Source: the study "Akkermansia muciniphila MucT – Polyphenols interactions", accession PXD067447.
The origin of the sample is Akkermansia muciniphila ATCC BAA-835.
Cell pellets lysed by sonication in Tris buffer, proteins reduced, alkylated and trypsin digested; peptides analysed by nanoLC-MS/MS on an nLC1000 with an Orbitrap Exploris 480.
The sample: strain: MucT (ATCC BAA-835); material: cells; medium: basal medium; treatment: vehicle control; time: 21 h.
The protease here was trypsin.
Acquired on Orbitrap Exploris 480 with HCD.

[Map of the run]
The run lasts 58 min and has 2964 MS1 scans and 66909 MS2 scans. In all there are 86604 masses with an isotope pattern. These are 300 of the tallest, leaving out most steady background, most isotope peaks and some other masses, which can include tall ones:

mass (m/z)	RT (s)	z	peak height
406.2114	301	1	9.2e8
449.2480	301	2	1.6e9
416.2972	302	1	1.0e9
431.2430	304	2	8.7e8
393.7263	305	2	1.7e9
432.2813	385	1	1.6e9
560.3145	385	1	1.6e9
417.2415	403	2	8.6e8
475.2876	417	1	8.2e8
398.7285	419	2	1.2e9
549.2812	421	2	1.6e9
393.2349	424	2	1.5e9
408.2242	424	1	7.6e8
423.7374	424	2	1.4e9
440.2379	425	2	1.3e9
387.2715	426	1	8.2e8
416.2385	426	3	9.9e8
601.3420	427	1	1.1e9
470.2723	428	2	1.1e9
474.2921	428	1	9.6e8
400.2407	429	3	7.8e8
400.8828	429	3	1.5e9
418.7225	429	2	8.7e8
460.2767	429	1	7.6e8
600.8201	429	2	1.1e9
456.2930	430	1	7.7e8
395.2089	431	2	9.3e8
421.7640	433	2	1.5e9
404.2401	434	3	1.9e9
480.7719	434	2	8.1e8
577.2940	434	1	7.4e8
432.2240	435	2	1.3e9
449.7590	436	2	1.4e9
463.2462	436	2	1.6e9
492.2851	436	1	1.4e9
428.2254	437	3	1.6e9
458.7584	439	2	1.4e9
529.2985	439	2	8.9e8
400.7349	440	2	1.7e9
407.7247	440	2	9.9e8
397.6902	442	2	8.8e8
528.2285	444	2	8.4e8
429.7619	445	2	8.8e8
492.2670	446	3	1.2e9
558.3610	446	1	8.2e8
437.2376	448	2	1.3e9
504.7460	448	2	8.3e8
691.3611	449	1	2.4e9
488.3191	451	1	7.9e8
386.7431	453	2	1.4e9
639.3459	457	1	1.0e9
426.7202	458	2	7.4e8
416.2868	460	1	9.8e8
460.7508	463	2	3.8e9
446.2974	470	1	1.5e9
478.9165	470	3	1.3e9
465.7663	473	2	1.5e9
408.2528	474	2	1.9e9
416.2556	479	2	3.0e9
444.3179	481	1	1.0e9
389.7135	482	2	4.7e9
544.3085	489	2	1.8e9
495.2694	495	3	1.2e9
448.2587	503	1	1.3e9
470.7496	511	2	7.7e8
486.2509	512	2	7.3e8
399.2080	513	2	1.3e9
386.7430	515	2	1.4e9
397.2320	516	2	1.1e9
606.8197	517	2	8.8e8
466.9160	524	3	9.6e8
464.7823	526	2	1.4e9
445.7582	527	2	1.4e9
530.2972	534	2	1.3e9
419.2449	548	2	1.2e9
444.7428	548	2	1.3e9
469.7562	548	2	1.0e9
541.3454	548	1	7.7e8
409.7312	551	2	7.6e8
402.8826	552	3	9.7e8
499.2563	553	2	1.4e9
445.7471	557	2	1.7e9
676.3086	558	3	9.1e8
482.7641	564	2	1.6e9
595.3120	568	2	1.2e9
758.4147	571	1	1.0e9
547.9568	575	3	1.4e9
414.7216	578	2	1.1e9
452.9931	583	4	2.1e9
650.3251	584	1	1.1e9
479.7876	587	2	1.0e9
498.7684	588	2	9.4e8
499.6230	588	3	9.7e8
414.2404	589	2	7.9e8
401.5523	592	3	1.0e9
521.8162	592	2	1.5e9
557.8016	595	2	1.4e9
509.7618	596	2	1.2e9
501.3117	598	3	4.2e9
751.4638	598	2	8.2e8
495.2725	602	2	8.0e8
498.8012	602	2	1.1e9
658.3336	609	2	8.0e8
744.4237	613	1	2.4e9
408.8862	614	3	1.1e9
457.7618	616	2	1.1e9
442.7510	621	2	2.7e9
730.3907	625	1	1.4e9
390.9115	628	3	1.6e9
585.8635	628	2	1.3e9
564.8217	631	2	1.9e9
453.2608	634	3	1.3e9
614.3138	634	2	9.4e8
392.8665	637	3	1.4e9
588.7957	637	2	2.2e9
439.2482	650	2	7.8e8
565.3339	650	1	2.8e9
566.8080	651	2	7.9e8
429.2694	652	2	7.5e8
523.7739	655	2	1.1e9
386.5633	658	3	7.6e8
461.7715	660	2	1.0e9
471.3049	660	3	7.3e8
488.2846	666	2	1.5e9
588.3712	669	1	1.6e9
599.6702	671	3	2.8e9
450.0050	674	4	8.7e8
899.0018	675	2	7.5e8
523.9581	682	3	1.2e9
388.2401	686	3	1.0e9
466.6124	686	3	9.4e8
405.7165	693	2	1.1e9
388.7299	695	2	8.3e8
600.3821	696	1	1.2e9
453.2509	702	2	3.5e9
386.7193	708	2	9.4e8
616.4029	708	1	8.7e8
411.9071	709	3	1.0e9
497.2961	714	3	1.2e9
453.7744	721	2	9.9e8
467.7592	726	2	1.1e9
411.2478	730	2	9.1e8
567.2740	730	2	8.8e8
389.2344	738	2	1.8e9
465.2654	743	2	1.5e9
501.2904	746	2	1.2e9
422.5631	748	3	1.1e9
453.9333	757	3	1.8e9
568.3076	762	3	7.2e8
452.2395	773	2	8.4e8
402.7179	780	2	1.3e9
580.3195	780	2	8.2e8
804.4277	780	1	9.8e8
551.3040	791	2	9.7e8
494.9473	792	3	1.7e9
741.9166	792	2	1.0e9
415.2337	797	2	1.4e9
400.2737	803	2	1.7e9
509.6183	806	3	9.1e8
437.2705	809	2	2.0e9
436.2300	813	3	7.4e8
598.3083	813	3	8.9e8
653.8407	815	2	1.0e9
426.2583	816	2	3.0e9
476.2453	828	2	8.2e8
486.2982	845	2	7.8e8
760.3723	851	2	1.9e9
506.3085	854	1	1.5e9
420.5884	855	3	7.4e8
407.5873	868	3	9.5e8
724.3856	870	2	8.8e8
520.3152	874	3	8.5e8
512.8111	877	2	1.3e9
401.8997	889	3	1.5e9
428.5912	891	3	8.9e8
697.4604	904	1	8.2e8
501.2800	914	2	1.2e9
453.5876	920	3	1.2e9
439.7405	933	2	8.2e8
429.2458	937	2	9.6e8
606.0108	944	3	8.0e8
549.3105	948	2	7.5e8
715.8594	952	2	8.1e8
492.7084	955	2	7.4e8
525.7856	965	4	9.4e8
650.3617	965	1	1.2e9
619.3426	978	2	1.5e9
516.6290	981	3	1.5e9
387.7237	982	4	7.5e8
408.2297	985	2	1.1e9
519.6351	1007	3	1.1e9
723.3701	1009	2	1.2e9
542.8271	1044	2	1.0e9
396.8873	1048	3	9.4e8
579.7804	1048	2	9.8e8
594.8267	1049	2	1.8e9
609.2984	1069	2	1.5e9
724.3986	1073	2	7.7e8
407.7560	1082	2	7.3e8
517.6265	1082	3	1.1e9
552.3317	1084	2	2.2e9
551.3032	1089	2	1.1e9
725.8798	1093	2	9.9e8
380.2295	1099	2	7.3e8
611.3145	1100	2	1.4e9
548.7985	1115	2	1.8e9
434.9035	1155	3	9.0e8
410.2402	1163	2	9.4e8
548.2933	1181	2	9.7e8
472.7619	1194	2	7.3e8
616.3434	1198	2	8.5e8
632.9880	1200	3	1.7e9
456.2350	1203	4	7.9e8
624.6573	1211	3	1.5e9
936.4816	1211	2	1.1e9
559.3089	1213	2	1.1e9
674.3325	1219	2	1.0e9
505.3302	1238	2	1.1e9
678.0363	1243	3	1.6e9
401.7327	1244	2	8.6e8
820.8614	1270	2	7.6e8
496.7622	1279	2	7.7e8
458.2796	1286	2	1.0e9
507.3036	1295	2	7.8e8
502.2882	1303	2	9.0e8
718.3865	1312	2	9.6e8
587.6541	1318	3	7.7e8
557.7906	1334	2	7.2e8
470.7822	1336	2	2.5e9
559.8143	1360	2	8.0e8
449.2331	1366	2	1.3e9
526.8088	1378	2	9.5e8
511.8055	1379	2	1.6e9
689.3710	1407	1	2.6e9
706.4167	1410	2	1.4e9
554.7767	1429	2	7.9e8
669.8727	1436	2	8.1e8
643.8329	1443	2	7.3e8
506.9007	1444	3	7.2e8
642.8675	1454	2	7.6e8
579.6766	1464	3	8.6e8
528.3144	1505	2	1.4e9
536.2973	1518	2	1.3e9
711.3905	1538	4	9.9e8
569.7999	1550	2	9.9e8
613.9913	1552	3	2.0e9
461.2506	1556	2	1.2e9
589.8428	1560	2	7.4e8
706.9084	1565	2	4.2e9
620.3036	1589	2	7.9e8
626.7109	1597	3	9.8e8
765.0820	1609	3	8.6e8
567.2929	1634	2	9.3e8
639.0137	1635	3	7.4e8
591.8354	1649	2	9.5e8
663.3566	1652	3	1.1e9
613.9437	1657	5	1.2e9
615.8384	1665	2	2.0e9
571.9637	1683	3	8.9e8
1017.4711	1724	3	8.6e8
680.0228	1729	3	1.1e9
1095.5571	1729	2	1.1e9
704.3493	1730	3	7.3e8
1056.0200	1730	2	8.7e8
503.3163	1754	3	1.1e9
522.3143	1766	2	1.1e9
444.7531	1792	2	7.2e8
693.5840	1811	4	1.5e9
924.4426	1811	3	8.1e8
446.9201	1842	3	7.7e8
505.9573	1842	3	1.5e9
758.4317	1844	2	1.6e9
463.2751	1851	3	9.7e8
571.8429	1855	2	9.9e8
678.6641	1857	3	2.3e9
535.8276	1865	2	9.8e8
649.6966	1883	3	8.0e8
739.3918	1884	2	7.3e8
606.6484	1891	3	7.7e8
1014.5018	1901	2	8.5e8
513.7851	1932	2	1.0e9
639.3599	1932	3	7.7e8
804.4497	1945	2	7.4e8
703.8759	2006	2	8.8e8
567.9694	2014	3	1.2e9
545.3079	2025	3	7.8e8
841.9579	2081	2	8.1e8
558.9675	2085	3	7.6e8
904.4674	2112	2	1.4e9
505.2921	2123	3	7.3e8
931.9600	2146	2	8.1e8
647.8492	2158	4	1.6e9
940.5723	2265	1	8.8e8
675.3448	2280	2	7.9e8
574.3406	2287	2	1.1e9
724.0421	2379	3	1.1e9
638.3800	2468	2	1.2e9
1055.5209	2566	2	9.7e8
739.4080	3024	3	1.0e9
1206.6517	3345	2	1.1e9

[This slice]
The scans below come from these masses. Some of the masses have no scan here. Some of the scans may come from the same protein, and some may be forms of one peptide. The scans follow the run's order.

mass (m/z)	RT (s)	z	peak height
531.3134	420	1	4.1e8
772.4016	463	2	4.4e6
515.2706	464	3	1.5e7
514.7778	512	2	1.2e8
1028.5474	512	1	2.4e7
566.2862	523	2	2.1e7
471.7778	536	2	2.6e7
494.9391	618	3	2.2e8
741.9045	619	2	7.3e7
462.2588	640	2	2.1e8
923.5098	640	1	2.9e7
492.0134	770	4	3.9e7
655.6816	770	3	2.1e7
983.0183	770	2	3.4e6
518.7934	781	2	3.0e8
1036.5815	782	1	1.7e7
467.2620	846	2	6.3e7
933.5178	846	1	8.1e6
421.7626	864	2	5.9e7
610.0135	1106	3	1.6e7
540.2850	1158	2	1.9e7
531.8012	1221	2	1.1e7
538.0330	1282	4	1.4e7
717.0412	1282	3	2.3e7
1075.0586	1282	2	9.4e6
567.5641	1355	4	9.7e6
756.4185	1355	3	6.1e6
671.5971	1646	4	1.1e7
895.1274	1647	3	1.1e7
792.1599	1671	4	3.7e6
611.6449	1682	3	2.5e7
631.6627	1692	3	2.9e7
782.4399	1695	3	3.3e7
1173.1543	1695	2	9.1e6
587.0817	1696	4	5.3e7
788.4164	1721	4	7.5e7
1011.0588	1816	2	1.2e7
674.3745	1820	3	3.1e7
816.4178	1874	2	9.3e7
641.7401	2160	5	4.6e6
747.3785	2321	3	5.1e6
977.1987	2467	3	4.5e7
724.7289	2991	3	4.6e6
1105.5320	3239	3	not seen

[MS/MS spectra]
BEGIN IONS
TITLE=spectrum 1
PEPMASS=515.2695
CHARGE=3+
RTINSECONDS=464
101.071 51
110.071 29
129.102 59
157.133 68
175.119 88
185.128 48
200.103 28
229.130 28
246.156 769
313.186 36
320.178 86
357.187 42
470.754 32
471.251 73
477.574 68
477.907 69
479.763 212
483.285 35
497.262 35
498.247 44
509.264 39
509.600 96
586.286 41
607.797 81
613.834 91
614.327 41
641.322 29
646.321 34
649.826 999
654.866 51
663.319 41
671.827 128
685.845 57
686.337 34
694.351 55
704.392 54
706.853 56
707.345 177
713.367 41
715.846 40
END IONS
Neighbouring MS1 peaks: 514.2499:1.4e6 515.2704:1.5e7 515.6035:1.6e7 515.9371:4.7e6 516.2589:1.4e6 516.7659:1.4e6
Suggested sequence: IAQASDRRGVEDAR, probability 99%
Assignments:
- 101.071: Q immonium
- 157.133: a2
- 175.119: y1
- 185.128: b2
- 200.103: int(AQ)
- 229.130: y2-NH3
- 246.156: y2
- 313.186: b3
- 470.754: y8-H2O(2+)
- 477.574: y13(3+)
- 477.907: y13(3+) 13C
- 479.763: y8(2+)
- 509.264: precursor-H2O(3+)
- 586.286: b6
- 607.797: y11-NH3(2+)
- 646.321: y6
- 649.826: b12(2+)
- 671.827: y12-NH3(2+)
- 706.853: y13-H2O(2+)
- 707.345: y13-NH3(2+)

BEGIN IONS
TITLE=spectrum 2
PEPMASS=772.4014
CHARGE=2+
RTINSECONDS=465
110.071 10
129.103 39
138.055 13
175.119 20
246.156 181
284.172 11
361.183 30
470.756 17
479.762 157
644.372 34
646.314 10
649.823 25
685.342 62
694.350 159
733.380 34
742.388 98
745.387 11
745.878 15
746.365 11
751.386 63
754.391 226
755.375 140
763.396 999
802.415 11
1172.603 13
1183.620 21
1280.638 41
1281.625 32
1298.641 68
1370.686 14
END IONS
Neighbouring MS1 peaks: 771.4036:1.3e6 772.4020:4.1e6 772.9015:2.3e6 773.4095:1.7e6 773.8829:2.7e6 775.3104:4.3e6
The same neutral mass as scan 1, at another charge and at about the same time. The peaks in common include that scan's b12(2+), y1, y2, y6 and y8(2+).
Suggested sequence: IAQASDRRGVEDAR, probability 90%
Assignments:
- 175.119: y1
- 246.156: y2
- 361.183: y3
- 470.756: y8-H2O(2+)
- 479.762: y8(2+)
- 646.314: y6
- 649.823: b12(2+)
- 685.342: b13(2+)
- 742.388: b7
- 763.396: precursor-H2O(2+)
- 802.415: y7
- 1183.620: b11
- 1280.638: b12-H2O
- 1281.625: b12-NH3
- 1298.641: b12

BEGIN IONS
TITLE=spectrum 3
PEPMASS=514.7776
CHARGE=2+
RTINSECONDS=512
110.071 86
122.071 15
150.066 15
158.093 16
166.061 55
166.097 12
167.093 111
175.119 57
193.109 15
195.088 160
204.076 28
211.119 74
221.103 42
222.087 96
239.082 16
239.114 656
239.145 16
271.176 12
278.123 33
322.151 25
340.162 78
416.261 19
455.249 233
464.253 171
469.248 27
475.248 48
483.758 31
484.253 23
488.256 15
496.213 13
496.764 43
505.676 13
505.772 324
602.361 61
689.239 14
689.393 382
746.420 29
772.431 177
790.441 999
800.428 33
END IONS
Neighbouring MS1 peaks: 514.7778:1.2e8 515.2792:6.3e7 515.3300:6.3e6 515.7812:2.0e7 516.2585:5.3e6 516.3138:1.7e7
Suggested sequence: THTSSVQIR, probability 99%
Assignments:
- 110.071: H immonium
- 158.093: y1-NH3
- 175.119: y1
- 211.119: a2
- 221.103: b2-H2O
- 239.114: b2
- 271.176: y2-NH3
- 322.151: b3-H2O
- 340.162: b3
- 416.261: y3
- 455.249: y8-H2O(2+)
- 464.253: y8(2+)
- 496.213: b5-H2O
- 505.772: precursor-H2O(2+)
- 602.361: y5
- 689.393: y6
- 772.431: y7-H2O
- 790.441: y7

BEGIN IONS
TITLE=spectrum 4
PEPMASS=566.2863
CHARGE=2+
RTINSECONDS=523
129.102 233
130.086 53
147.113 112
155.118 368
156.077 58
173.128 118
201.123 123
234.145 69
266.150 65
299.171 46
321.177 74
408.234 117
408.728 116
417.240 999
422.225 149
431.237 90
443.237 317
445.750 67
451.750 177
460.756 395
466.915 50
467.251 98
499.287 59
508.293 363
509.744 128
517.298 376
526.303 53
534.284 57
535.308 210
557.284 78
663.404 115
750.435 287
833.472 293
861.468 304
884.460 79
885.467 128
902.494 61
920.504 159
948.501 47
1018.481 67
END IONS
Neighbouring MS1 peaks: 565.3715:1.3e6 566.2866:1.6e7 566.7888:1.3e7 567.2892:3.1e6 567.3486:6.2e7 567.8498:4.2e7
Suggested sequence: KSMVCGHLEK, probability 35%
Assignments:
- 129.102: y1-H2O
- 130.086: y1-NH3
- 147.113: y1
- 508.293: y4-H2O
- 526.303: y4
- 557.284: precursor-H2O(2+)

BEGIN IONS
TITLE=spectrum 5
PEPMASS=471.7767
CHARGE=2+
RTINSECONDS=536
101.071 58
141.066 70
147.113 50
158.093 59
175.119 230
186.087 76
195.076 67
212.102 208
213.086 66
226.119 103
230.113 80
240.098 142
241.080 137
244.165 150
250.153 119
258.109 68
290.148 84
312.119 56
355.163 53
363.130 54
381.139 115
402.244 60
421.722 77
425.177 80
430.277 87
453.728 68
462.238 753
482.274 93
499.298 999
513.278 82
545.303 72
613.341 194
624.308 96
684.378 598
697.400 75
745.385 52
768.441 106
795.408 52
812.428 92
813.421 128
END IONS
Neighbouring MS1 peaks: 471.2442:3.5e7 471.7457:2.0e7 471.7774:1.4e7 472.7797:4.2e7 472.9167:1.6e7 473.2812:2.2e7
Suggested sequence: IQRDALAR, probability 99%
Assignments:
- 101.071: Q immonium
- 158.093: y1-NH3
- 175.119: y1
- 430.277: y4
- 513.278: b4
- 545.303: y5
- 684.378: y6-NH3
- 697.400: b6
- 768.441: b7
- 812.428: y7-NH3
Probable second peptide in the scan: QEANPNLR (2+, m/z 471.24): b2 258.109, y3 402.244, y4 499.298, y5 613.341, y7 813.421

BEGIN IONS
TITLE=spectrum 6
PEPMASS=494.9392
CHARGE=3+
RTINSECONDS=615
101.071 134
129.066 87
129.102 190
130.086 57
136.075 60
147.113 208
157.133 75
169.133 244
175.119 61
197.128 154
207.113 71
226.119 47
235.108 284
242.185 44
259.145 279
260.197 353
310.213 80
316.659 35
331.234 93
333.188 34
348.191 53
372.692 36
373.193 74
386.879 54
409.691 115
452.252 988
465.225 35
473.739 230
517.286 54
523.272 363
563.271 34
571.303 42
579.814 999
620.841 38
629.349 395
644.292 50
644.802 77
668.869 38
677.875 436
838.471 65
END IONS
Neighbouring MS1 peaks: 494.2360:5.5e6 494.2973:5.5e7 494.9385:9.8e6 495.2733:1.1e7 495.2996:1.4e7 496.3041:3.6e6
Suggested sequence: GAPVLVKGEDGRER, probability 99%
Assignments:
- 101.071: a2
- 129.066: b2
- 169.133: int(PV-CO)
- 175.119: y1
- 197.128: int(PV)
- 226.119: b3
- 259.145: y4(2+)
- 310.213: int(PVL)
- 316.659: y5(2+)
- 409.691: y7(2+)
- 452.252: y12(3+)
- 465.225: y8-NH3(2+)
- 473.739: y8(2+)
- 517.286: y4
- 523.272: y9(2+)
- 571.303: y10-NH3(2+)
- 579.814: y10(2+)
- 620.841: y11-NH3(2+)
- 629.349: y11(2+)
- 668.869: y12-H2O(2+)
- 677.875: y12(2+)

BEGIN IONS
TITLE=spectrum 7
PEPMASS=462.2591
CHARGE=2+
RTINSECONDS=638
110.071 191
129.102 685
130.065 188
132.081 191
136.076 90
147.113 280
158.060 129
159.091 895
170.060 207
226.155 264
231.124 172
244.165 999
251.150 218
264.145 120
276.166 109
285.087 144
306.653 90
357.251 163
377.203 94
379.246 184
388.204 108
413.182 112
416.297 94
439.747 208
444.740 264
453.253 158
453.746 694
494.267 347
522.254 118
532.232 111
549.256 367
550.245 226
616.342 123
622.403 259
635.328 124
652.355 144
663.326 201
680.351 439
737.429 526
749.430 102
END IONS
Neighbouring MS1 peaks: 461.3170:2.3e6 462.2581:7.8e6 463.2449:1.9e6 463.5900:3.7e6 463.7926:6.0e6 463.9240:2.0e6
Suggested sequence: WDKHLPK, probability 99%
Assignments:
- 110.071: H immonium
- 129.102: y1-H2O
- 147.113: y1
- 159.091: W immonium
- 226.155: y2-H2O
- 244.165: y2
- 251.150: int(HL)
- 357.251: y3
- 379.246: int(KHL)
- 413.182: b3-NH3
- 453.253: precursor-H2O(2+)
- 453.746: precursor-NH3(2+)
- 549.256: b4-H2O
- 550.245: b4-NH3
- 622.403: y5
- 652.355: a5
- 663.326: b5-NH3
- 680.351: b5
- 737.429: y6

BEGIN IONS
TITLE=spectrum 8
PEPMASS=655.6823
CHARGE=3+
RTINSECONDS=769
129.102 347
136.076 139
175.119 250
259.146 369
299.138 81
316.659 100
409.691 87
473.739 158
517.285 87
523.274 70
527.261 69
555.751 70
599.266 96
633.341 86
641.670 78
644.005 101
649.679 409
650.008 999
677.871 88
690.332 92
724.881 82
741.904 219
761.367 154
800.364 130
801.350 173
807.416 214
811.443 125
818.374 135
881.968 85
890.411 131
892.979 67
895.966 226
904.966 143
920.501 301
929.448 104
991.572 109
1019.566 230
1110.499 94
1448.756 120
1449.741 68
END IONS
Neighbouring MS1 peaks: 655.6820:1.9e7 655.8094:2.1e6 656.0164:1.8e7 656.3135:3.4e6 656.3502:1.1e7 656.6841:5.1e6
Against scan 6, the neutral mass is about 482.23 Da heavier. Recurring here: that scan's y1, y4, y4(2+), y5(2+), y7(2+), y8(2+), y9(2+) and y12(2+).
Suggested sequence: YYRGAPVLVKGEDGRER, probability 99%
Assignments:
- 136.076: Y immonium
- 175.119: y1
- 259.146: y4(2+)
- 299.138: a2
- 316.659: y5(2+)
- 409.691: y7(2+)
- 473.739: y8(2+)
- 517.285: y4
- 523.274: y9(2+)
- 649.679: precursor-H2O(3+)
- 650.008: precursor-NH3(3+)
- 677.871: y12(2+)
- 690.332: b6-H2O
- 724.881: b13(2+)
- 741.904: y14(2+)
- 800.364: y7-H2O
- 801.350: y7-NH3
- 807.416: b7
- 811.443: y15-NH3(2+)
- 818.374: y7
- 892.979: y16-NH3(2+)
- 895.966: b16(2+)
- 920.501: b8
- 929.448: y8-NH3
- 991.572: a9
- 1019.566: b9
- 1448.756: b13

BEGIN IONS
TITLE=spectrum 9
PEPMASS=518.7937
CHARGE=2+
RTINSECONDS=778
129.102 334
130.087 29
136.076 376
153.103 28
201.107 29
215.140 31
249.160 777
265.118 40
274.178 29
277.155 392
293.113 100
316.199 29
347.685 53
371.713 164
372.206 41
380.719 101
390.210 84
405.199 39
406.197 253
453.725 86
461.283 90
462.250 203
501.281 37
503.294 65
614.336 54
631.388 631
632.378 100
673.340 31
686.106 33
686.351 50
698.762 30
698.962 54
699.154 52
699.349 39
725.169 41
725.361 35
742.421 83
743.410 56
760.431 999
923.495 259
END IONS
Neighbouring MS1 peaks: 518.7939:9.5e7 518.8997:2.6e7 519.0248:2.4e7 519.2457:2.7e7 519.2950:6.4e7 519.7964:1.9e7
Suggested sequence: LYELGGTRK, probability 99%
Assignments:
- 129.102: y1-H2O
- 130.087: y1-NH3
- 136.076: Y immonium
- 249.160: a2
- 265.118: int(YE-CO)
- 277.155: b2
- 293.113: int(YE)
- 316.199: y6(2+)
- 371.713: y7-H2O(2+)
- 372.206: y7-NH3(2+)
- 380.719: y7(2+)
- 406.197: b3
- 461.283: y4
- 462.250: y8(2+)
- 631.388: y6
- 742.421: y7-H2O
- 743.410: y7-NH3
- 760.431: y7
- 923.495: y8

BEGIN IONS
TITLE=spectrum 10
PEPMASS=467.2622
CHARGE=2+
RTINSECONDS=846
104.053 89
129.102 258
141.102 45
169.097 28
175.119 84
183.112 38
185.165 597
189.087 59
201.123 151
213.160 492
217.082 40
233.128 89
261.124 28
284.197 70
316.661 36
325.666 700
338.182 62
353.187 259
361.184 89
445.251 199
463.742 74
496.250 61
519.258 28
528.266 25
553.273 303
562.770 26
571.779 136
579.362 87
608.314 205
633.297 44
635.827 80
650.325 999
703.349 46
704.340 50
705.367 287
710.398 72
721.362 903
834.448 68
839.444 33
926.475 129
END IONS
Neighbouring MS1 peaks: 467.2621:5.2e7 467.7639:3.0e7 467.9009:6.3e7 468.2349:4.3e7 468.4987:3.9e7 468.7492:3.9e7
Suggested sequence: VIAPGSAYR, probability 99%
Assignments:
- 141.102: int(AP-CO)
- 169.097: int(AP)
- 175.119: y1
- 185.165: a2
- 213.160: b2
- 284.197: b3
- 316.661: y6-H2O(2+)
- 325.666: y6(2+)
- 338.182: y2
- 361.184: y7(2+)
- 496.250: y4
- 553.273: y5
- 633.297: y6-NH3
- 650.325: y6
- 703.349: y7-H2O
- 704.340: y7-NH3
- 721.362: y7
- 834.448: y8

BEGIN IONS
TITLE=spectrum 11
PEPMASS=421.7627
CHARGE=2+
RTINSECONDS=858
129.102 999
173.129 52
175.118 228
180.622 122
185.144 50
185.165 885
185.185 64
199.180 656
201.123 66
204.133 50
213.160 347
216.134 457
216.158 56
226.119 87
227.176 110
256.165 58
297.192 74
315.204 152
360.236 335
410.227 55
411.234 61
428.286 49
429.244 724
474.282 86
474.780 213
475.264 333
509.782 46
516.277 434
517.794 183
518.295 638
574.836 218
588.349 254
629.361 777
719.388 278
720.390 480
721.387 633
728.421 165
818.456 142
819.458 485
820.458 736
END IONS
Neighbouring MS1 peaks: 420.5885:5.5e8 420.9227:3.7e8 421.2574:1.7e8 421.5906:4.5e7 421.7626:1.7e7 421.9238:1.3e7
Suggested sequence: unknown
Part of the spectrum fits: LISKVMLDGKR (3+, m/z 420.59): y1 175.118, b2 227.176, y3 360.236, y4 475.264, y5 588.349, y6 719.388, y7 818.456

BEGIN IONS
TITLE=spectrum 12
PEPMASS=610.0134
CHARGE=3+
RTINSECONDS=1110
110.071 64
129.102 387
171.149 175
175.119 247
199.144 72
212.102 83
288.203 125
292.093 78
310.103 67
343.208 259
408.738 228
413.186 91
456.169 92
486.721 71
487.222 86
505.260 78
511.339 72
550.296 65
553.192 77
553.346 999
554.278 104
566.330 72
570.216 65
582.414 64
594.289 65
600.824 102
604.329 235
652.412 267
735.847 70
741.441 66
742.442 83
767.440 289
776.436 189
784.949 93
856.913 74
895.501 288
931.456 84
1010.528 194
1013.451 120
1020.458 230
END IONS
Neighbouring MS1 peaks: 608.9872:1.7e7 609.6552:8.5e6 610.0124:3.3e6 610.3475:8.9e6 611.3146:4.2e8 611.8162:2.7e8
Suggested sequence: MKEEIVRIQRDALAR, probability 60%
Assignments:
- 175.119: y1
- 566.330: y14(3+)
- 604.329: precursor-NH3(3+)
- 776.436: y13-NH3(2+)
- 784.949: y13(2+)

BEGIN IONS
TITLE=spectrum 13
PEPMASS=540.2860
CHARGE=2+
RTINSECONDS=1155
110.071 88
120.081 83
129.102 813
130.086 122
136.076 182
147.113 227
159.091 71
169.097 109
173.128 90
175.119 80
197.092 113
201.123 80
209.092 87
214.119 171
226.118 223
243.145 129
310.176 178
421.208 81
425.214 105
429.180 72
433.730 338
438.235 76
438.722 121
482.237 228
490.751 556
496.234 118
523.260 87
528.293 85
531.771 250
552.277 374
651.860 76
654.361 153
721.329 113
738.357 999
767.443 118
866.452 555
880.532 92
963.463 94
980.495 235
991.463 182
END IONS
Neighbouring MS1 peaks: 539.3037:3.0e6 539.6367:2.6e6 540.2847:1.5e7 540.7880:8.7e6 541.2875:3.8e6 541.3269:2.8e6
Suggested sequence: VNKWNQYK, probability 99%
Assignments:
- 129.102: y1-H2O
- 130.086: y1-NH3
- 136.076: Y immonium
- 147.113: y1
- 159.091: W immonium
- 197.092: b2-NH3
- 214.119: b2
- 243.145: int(NK)
- 310.176: y2
- 421.208: y3-NH3
- 425.214: y6-NH3(2+)
- 433.730: y6(2+)
- 438.235: y3
- 482.237: y7-NH3(2+)
- 490.751: y7(2+)
- 528.293: b4
- 531.771: precursor-NH3(2+)
- 552.277: y4
- 721.329: y5-NH3
- 738.357: y5
- 866.452: y6
- 963.463: y7-NH3
- 980.495: y7

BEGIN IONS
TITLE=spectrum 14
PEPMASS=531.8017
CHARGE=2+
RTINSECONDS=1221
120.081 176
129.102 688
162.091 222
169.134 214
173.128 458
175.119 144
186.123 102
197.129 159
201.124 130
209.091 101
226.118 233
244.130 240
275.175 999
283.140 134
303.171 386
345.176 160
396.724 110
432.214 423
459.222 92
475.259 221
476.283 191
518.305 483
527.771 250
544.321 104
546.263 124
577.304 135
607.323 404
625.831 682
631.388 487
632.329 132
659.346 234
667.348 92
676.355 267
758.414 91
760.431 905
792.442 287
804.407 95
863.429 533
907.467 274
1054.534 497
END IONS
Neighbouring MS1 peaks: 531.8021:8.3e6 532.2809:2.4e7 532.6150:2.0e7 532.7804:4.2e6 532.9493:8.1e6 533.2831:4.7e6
Suggested sequence: [+26.0157]-LYELGGTRK, probability 35%
Assignments:
- 129.102: y1-H2O
- 275.175: a2
- 303.171: b2
- 432.214: b3
- 518.305: y5
- 631.388: y6
- 659.346: b6
- 760.431: y7

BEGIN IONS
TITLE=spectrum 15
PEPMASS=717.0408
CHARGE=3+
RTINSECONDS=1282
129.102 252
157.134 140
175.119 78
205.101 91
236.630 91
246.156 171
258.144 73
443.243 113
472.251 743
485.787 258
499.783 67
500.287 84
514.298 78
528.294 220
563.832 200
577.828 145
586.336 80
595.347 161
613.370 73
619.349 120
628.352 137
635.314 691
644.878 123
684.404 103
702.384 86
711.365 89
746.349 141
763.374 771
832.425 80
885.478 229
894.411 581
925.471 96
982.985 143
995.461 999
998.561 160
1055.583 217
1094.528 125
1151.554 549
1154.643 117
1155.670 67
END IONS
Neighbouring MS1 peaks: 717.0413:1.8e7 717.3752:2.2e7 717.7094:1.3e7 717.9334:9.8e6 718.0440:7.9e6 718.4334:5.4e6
Suggested sequence: NKKELAGSGIGVTMQYPEAR, probability 99%
Assignments:
- 175.119: y1
- 236.630: y4(2+)
- 246.156: y2
- 258.144: int(KE)
- 443.243: b9(2+)
- 472.251: y4
- 499.783: b10(2+)
- 500.287: b4
- 528.294: b11(2+)
- 577.828: b12(2+)
- 613.370: b5
- 619.349: b13-H2O(2+)
- 628.352: b13(2+)
- 635.314: y5
- 684.404: b6
- 711.365: precursor-NH3(3+)
- 746.349: y6-NH3
- 763.374: y6
- 885.478: b9
- 894.411: y7
- 995.461: y8
- 998.561: b10
- 1055.583: b11
- 1094.528: y9
- 1151.554: y10
- 1154.643: b12

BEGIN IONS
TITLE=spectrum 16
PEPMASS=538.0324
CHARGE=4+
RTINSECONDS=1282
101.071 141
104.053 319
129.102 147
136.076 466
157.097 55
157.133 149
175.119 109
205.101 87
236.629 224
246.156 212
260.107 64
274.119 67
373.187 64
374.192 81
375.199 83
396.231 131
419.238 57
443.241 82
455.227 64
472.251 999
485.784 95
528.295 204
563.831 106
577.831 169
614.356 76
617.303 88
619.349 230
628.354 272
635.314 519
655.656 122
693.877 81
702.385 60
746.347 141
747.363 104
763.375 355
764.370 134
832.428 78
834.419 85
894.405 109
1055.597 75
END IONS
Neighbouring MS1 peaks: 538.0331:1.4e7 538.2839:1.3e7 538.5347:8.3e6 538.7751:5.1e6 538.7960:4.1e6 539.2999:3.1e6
Same neutral mass as scan 15, at another charge and at about the same time. Shared peaks include scan 15's b12(2+), b13(2+), y1, y2, y4, y4(2+), y5 and y6.
Suggested sequence: NKKELAGSGIGVTMQYPEAR, probability 98%
Assignments:
- 101.071: Q immonium
- 104.053: M immonium
- 129.102: int(GV-CO)
- 136.076: Y immonium
- 157.097: int(GV)
- 175.119: y1
- 236.629: y4(2+)
- 246.156: y2
- 260.107: int(MQ)
- 373.187: y6-H2O(2+)
- 375.199: y3
- 419.238: b13(3+)
- 443.241: b9(2+)
- 455.227: y4-NH3
- 472.251: y4
- 528.295: b11(2+)
- 577.831: b12(2+)
- 617.303: y5-H2O
- 619.349: b13-H2O(2+)
- 628.354: b13(2+)
- 635.314: y5
- 693.877: b14(2+)
- 746.347: y6-NH3
- 763.375: y6

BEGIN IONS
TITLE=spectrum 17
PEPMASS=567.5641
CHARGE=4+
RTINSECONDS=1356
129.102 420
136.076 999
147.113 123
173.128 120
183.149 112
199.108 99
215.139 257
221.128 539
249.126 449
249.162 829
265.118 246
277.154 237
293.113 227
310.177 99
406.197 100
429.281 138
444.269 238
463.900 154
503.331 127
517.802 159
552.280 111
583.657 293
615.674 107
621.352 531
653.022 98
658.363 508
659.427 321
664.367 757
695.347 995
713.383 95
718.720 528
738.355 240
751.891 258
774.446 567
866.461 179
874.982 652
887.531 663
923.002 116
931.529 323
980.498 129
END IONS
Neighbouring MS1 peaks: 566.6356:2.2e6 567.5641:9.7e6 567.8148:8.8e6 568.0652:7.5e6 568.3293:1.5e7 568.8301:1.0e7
Relative to scan 13, the neutral mass is about 1187.67 Da heavier. Shared peaks include scan 13's y1, y2, y4, y5 and y7.
Suggested sequence: LYELGGTRKGLVNKWNQYK, probability 99%
Assignments:
- 129.102: y1-H2O
- 136.076: Y immonium
- 147.113: y1
- 249.162: a2
- 265.118: int(YE-CO)
- 277.154: b2
- 293.113: int(YE)
- 310.177: y2
- 406.197: b3
- 552.280: y4
- 583.657: y15(3+)
- 621.352: y16(3+)
- 664.367: y17(3+)
- 718.720: y18(3+)
- 738.355: y5
- 874.982: y15(2+)
- 923.002: y16-NH3(2+)
- 931.529: y16(2+)
- 980.498: y7

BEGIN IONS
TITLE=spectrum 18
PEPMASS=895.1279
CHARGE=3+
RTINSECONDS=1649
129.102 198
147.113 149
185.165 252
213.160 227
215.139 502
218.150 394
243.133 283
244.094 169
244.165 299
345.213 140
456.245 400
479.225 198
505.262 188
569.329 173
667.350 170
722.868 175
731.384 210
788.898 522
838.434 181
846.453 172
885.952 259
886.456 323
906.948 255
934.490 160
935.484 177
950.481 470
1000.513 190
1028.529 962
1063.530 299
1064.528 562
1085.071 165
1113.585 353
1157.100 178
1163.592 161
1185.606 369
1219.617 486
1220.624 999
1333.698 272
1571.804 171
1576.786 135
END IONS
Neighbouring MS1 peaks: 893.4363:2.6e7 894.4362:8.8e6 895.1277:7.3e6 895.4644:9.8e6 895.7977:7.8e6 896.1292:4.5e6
Suggested sequence: ELAGSGIGVTMQYPEARWDKHLPK, probability 90%
Assignments:
- 129.102: y1-H2O
- 147.113: y1
- 215.139: a2
- 243.133: b2
- 244.165: y2
- 667.350: b8-H2O
- 950.481: y15(2+)
- 1028.529: y17(2+)
- 1085.071: y18(2+)
- 1113.585: y19(2+)
- 1157.100: y20(2+)
- 1185.606: y21(2+)
- 1220.624: b22(2+)

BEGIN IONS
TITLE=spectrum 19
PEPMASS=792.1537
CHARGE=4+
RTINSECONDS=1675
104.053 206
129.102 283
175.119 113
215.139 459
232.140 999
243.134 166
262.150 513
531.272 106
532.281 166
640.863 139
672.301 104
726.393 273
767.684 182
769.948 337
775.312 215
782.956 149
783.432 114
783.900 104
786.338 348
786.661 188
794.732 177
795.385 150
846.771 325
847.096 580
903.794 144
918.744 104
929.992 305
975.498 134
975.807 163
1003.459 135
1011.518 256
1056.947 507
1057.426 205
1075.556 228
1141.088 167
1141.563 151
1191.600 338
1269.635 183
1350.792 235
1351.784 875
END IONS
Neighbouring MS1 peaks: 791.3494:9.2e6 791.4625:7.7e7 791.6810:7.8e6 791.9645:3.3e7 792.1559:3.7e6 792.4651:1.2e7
Against scan 18, the neutral mass is about 482.22 Da heavier. Shared peaks include that scan's b2. Shifted by that mass, divided by the ion's charge: that scan's y2 to 726.393 (y5 here), y15(2+) to 1191.600 (y18(2+) here), y17(2+) to 1269.635 (y20(2+) here).
Suggested sequence: ELAGSGIGVTMQYPEARWDKHLPKYYR, probability 90%
Assignments:
- 104.053: M immonium
- 175.119: y1
- 215.139: a2
- 243.134: b2
- 726.393: y5
- 794.732: y18(3+)
- 846.771: y20(3+)
- 929.992: y14(2+)
- 1011.518: y15(2+)
- 1075.556: y16(2+)
- 1141.088: y17(2+)
- 1191.600: y18(2+)
- 1269.635: y20(2+)

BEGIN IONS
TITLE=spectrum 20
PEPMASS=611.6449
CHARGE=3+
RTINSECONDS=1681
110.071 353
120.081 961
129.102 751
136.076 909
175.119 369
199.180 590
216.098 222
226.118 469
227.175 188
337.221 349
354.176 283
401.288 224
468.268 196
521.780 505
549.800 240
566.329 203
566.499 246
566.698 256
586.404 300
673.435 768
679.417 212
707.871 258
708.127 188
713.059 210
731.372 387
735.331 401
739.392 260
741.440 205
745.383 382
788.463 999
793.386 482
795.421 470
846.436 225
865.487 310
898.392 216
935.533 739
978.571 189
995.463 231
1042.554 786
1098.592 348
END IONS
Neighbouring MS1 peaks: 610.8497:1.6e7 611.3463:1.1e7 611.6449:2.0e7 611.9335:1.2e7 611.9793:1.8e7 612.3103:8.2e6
Suggested sequence: NEKDTFYFDSGKLLR, probability 99%
Assignments:
- 120.081: F immonium
- 136.076: Y immonium
- 175.119: y1
- 199.180: int(LL-CO)
- 216.098: a2
- 227.175: int(LL)
- 337.221: y6(2+)
- 354.176: b3-H2O
- 401.288: y3
- 468.268: y8(2+)
- 549.800: y9(2+)
- 586.404: y5
- 673.435: y6
- 731.372: y12(2+)
- 735.331: b6
- 788.463: y7
- 795.421: y13(2+)
- 898.392: b7
- 935.533: y8
- 1098.592: y9

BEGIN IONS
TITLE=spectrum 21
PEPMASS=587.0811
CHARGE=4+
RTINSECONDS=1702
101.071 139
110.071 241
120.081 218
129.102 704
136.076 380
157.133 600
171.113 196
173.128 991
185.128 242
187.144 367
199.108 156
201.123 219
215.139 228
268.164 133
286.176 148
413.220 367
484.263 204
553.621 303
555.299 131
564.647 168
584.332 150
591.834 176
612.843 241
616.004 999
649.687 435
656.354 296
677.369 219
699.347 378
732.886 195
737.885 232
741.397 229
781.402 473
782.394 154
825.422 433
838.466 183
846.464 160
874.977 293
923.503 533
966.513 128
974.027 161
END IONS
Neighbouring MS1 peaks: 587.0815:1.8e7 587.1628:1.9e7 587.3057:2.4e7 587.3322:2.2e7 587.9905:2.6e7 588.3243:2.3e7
Suggested sequence: AITITPGPIQEGPWGKVEKAPR, probability 90%
Assignments:
- 101.071: Q immonium
- 157.133: a2
- 171.113: int(TP-CO)
- 185.128: b2
- 187.144: int(IT-CO)
- 199.108: int(TP)
- 215.139: int(IT)
- 268.164: b3-H2O
- 286.176: b3
- 564.647: y15(3+)
- 584.332: y10(2+)
- 612.843: y11(2+)
- 616.004: y17(3+)
- 649.687: y18(3+)
- 677.369: y12(2+)
- 732.886: y13-NH3(2+)
- 741.397: y13(2+)
- 846.464: y15(2+)
- 874.977: y16(2+)
- 923.503: y17(2+)
- 974.027: y18(2+)

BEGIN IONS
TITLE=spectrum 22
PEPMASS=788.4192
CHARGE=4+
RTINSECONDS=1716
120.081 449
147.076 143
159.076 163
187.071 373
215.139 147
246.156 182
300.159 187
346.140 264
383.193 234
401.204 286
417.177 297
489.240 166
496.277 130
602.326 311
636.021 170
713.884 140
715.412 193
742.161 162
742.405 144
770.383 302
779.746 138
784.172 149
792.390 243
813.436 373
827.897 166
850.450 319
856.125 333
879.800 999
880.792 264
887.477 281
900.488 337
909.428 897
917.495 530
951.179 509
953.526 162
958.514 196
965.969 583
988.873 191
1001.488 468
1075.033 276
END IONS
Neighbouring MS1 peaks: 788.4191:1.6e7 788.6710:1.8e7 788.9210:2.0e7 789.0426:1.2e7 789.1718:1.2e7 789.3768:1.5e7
Suggested sequence: GELTLAQTGMKDVPREEKPAVGQLLNEAR, probability 90%
Assignments:
- 159.076: a2
- 187.071: b2
- 215.139: int(LT)
- 246.156: y2
- 300.159: b3
- 383.193: b4-H2O
- 401.204: b4
- 489.240: y4
- 496.277: b5-H2O
- 602.326: y5
- 636.021: y17(3+)
- 715.412: y6
- 779.746: y21(3+)
- 784.172: precursor-NH3(4+)
- 813.436: y22(3+)
- 850.450: b24(3+)
- 856.125: y23(3+)
- 879.800: y24(3+)
- 900.488: y8
- 917.495: y25(3+)
- 951.179: y26(3+)
- 953.526: y17(2+)
- 988.873: y27(3+)

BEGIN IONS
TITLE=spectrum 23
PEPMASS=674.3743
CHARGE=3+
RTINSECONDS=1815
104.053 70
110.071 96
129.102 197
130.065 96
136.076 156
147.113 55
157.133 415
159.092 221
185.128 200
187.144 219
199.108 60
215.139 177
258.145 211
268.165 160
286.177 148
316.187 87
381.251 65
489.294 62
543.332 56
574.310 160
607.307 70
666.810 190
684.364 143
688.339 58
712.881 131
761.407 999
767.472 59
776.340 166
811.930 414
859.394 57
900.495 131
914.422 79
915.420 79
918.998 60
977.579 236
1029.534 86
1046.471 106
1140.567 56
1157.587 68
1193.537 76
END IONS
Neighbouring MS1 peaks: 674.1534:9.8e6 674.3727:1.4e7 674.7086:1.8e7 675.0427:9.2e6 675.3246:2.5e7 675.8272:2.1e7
Compared with scan 21, the neutral mass is about 324.19 Da lighter. The peaks in common include that scan's b2 and b3. Moved by the same mass, divided by the ion's charge: scan 21's y15(2+) to 684.364 (y12(2+) here), y16(2+) to 712.881 (y13(2+) here), y17(2+) to 761.407 (y14(2+) here), y18(2+) to 811.930 (y15(2+) here).
Suggested sequence: AITITPGPIQEGPWGKVEK, probability 99%
Assignments:
- 129.102: y1-H2O
- 147.113: y1
- 157.133: a2
- 159.092: W immonium
- 185.128: b2
- 187.144: int(IT-CO)
- 199.108: int(TP)
- 215.139: int(IT)
- 258.145: y2-H2O
- 268.165: b3-H2O
- 286.177: b3
- 316.187: int(TIT)
- 381.251: b4-H2O
- 684.364: y12(2+)
- 712.881: y13(2+)
- 761.407: y14(2+)
- 811.930: y15(2+)
- 900.495: y8
- 918.998: y17(2+)
- 1029.534: y9
- 1140.567: y10-NH3
- 1157.587: y10
Probable second peptide in the scan: RFPMEDWVGGR (2+, m/z 675.32): y5 574.310, b6 776.340, y9 1046.471, y10 1193.537

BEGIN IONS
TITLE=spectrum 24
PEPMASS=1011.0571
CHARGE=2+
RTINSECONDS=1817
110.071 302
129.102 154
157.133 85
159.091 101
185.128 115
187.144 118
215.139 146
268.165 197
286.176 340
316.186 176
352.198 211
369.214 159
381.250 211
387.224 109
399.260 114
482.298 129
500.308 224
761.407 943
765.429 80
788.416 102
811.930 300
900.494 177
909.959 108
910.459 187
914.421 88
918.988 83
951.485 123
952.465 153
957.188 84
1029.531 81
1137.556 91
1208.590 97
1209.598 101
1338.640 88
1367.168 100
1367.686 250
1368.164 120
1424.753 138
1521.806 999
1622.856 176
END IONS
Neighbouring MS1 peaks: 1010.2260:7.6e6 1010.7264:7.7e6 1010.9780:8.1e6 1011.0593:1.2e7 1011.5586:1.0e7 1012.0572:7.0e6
Same neutral mass as scan 23, at another charge and at about the same time. Recurring here: scan 23's b2, b3, y8, y9, y14(2+), y15(2+) and y17(2+).
Suggested sequence: AITITPGPIQEGPWGKVEK, probability 90%
Assignments:
- 129.102: y1-H2O
- 157.133: a2
- 159.091: W immonium
- 185.128: b2
- 268.165: b3-H2O
- 286.176: b3
- 316.186: int(TIT)
- 369.214: int(ITPG)
- 381.250: b4-H2O
- 399.260: b4
- 482.298: b5-H2O
- 500.308: b5
- 761.407: y14(2+)
- 811.930: y15(2+)
- 900.494: y8
- 918.988: y17(2+)
- 1029.531: y9
- 1424.753: y13
- 1521.806: y14
- 1622.856: y15
Probable second peptide in the scan: TLHTQYDWEMPEWVRMDPQQKEAWYNYHKAR (4+, m/z 1009.97): b2 215.139, b3 352.198, y6 788.416, y7 951.485, y8 1137.556, y9 1208.590

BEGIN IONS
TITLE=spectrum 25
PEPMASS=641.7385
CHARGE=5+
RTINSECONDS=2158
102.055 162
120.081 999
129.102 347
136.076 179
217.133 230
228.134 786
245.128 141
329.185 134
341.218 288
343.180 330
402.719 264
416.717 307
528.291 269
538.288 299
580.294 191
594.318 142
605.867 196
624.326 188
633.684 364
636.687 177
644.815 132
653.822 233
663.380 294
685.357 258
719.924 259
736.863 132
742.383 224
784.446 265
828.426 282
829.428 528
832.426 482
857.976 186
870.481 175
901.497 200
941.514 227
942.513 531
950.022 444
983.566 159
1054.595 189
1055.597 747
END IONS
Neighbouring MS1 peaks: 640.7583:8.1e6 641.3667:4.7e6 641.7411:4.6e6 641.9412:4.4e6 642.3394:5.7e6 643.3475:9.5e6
Suggested sequence: FRPHFFPFTEPSFEIDVKLKVDGQAPR, probability 99%
Assignments:
- 102.055: E immonium
- 120.081: F immonium
- 217.133: int(FP-CO)
- 245.128: int(FP)
- 343.180: b5(2+)
- 416.717: b6(2+)
- 528.291: y5
- 538.288: b4
- 580.294: b9-H2O(2+)
- 605.867: y11(2+)
- 633.684: y17(3+)
- 644.815: b10-H2O(2+)
- 653.822: b10(2+)
- 663.380: y12(2+)
- 685.357: b5
- 719.924: y13(2+)
- 736.863: b12-H2O(2+)
- 742.383: y7
- 784.446: y14(2+)
- 832.426: b6
- 857.976: y15(2+)
- 870.481: y8
- 901.497: y16(2+)
- 941.514: y17-NH3(2+)
- 950.022: y17(2+)
- 983.566: y9

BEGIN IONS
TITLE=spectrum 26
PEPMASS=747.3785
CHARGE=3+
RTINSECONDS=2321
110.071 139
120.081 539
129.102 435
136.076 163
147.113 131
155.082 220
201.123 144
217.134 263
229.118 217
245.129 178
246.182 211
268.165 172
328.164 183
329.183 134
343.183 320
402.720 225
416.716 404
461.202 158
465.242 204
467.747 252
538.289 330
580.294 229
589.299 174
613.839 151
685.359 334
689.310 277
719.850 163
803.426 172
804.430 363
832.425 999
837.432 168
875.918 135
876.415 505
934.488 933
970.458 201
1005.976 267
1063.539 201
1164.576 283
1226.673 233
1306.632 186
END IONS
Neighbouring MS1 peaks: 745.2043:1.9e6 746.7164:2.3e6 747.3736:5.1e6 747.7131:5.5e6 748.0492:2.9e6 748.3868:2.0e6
Compared with scan 25, this peptide measures about 964.54 Da lighter. Recurring here: scan 25's b4, b5, b5(2+), b6 and b6(2+). Moved by the same mass, divided by the ion's charge: that scan's y17(2+) to 467.747 (y8(2+) here).
Suggested sequence: FRPHFFPFTEPSFEIDVK, probability 99%
Assignments:
- 110.071: H immonium
- 120.081: F immonium
- 129.102: y1-H2O
- 147.113: y1
- 201.123: int(ID-CO)
- 217.134: int(FP-CO)
- 229.118: int(ID)
- 245.129: int(FP)
- 246.182: y2
- 343.183: b5(2+)
- 416.716: b6(2+)
- 461.202: int(EPSF)
- 465.242: b7(2+)
- 467.747: y8(2+)
- 538.289: b4
- 580.294: b9-H2O(2+)
- 589.299: b9(2+)
- 685.359: b5
- 689.310: int(PSFEID)
- 804.430: a6
- 832.425: b6
- 837.432: y7
- 934.488: y8
- 1063.539: y9
- 1164.576: y10
- 1306.632: b10

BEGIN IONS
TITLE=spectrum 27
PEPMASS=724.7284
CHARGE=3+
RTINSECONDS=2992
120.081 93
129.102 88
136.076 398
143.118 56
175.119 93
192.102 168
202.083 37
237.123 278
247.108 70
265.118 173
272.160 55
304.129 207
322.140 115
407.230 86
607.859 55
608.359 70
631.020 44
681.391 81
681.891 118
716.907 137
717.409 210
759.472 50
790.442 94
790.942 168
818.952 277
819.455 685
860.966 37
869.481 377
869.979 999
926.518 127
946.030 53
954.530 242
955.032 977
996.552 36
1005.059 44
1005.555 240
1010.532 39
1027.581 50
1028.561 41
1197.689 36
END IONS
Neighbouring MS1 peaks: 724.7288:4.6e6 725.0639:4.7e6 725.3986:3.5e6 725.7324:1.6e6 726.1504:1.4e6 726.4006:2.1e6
Suggested sequence: YTGLTGFAFGIGLDRLAMIR, probability 99%
Assignments:
- 120.081: F immonium
- 136.076: Y immonium
- 175.119: y1
- 237.123: a2
- 247.108: b2-H2O
- 265.118: b2
- 272.160: int(TGL)
- 304.129: b3-H2O
- 322.140: b3
- 607.859: y11(2+)
- 608.359: y11(2+) 13C
- 681.391: y12(2+)
- 681.891: y12(2+) 13C
- 716.907: y13(2+)
- 717.409: y13(2+) 13C
- 759.472: y6
- 790.442: y14(2+)
- 790.942: y14(2+) 13C
- 818.952: y15(2+)
- 860.966: y16-NH3(2+)
- 869.481: y16(2+)
- 954.530: y18(2+)
- 996.552: y19-NH3(2+)
- 1005.059: y19(2+)
- 1027.581: y9-NH3
- 1197.689: y11-NH3

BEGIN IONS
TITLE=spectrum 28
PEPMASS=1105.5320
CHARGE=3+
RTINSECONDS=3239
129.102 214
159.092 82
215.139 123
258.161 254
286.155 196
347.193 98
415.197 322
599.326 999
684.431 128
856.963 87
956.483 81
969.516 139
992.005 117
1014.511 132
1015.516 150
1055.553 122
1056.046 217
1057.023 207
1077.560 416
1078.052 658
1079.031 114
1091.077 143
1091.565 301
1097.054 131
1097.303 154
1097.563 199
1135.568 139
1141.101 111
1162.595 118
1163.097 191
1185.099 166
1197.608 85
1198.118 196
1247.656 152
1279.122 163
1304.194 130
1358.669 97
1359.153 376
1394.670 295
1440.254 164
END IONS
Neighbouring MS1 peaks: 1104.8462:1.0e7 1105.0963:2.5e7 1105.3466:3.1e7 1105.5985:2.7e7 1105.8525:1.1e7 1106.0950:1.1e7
Suggested sequence: WVEIAGCGMVDPNVFEAVDRELGLDPGAQAR, probability 60%
Assignments:
- 159.092: W immonium
- 258.161: a2
- 286.155: b2
- 415.197: b3
- 599.326: b5
- 1077.560: y20(2+)
- 1078.052: y20(2+) 13C
- 1358.669: y26(2+)

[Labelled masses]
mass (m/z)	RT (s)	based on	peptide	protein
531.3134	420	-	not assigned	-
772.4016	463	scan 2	IAQASDRRGVEDAR	pheS
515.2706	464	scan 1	IAQASDRRGVEDAR	pheS
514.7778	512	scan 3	THTSSVQIR	pheS
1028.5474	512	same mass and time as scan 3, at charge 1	THTSSVQIR	pheS
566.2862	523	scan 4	KSMVCGHLEK (only a guess)	Uncharacterized protein (A0A6N2SAC8), if the peptide is right
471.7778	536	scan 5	IQRDALAR	pheS
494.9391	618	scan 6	GAPVLVKGEDGRER	nuoI
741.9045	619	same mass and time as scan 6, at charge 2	GAPVLVKGEDGRER	nuoI
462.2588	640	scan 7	WDKHLPK	nuoI
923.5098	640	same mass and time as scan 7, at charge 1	WDKHLPK	nuoI
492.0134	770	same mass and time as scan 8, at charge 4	YYRGAPVLVKGEDGRER	nuoI
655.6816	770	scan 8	YYRGAPVLVKGEDGRER	nuoI
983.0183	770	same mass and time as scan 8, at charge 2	YYRGAPVLVKGEDGRER	nuoI
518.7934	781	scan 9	LYELGGTRK	nuoI
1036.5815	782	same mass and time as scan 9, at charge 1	LYELGGTRK	nuoI
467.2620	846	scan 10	VIAPGSAYR	pheS
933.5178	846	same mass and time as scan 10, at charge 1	VIAPGSAYR	pheS
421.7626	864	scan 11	not assigned	-
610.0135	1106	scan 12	MKEEIVRIQRDALAR (uncertain)	pheS, if the peptide is right
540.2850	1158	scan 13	VNKWNQYK	nuoI
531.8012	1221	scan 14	[+26.0157]-LYELGGTRK (only a guess)	nuoI, if the peptide is right
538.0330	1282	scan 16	NKKELAGSGIGVTMQYPEAR	nuoI
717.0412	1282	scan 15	NKKELAGSGIGVTMQYPEAR	nuoI
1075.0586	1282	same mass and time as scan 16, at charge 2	NKKELAGSGIGVTMQYPEAR	nuoI
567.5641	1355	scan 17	LYELGGTRKGLVNKWNQYK	nuoI
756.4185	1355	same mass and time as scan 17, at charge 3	LYELGGTRKGLVNKWNQYK	nuoI
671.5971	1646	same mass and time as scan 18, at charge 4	ELAGSGIGVTMQYPEARWDKHLPK	nuoI
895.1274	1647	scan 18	ELAGSGIGVTMQYPEARWDKHLPK	nuoI
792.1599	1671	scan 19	ELAGSGIGVTMQYPEARWDKHLPKYYR	nuoI
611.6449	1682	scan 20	NEKDTFYFDSGKLLR	pheS
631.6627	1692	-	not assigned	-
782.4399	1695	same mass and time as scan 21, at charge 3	AITITPGPIQEGPWGKVEKAPR	nuoI
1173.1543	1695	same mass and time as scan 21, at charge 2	AITITPGPIQEGPWGKVEKAPR	nuoI
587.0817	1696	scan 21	AITITPGPIQEGPWGKVEKAPR	nuoI
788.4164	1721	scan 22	GELTLAQTGMKDVPREEKPAVGQLLNEAR	pheS
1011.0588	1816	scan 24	AITITPGPIQEGPWGKVEK	nuoI
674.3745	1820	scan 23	AITITPGPIQEGPWGKVEK	nuoI
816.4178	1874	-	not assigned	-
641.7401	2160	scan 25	FRPHFFPFTEPSFEIDVKLKVDGQAPR	pheS
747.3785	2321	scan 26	FRPHFFPFTEPSFEIDVK	pheS
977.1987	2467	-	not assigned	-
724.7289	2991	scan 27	YTGLTGFAFGIGLDRLAMIR	pheS
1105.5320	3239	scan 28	WVEIAGCGMVDPNVFEAVDRELGLDPGAQAR (uncertain)	pheS, if the peptide is right

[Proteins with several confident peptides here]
- Scans 1, 2, 3, 5, 10, 20, 22, 25, 26 and 27: 9 peptides of Phenylalanine--tRNA ligase alpha subunit (pheS, B2UP39). These scans cover residues 8-29, 37-65, 152-175, 186-194, 243-269 and 301-320 of its 341 residues. Scans 12 and 28 may belong here too.
- Scans 6, 7, 8, 9, 13, 15, 16, 17, 18, 19, 21, 23 and 24: 11 peptides of NADH-quinone oxidoreductase subunit I (nuoI, B2ULY5). These scans cover residues 43-86, 101-122 and 169-187 of its 187 residues. Scan 14 may belong here too.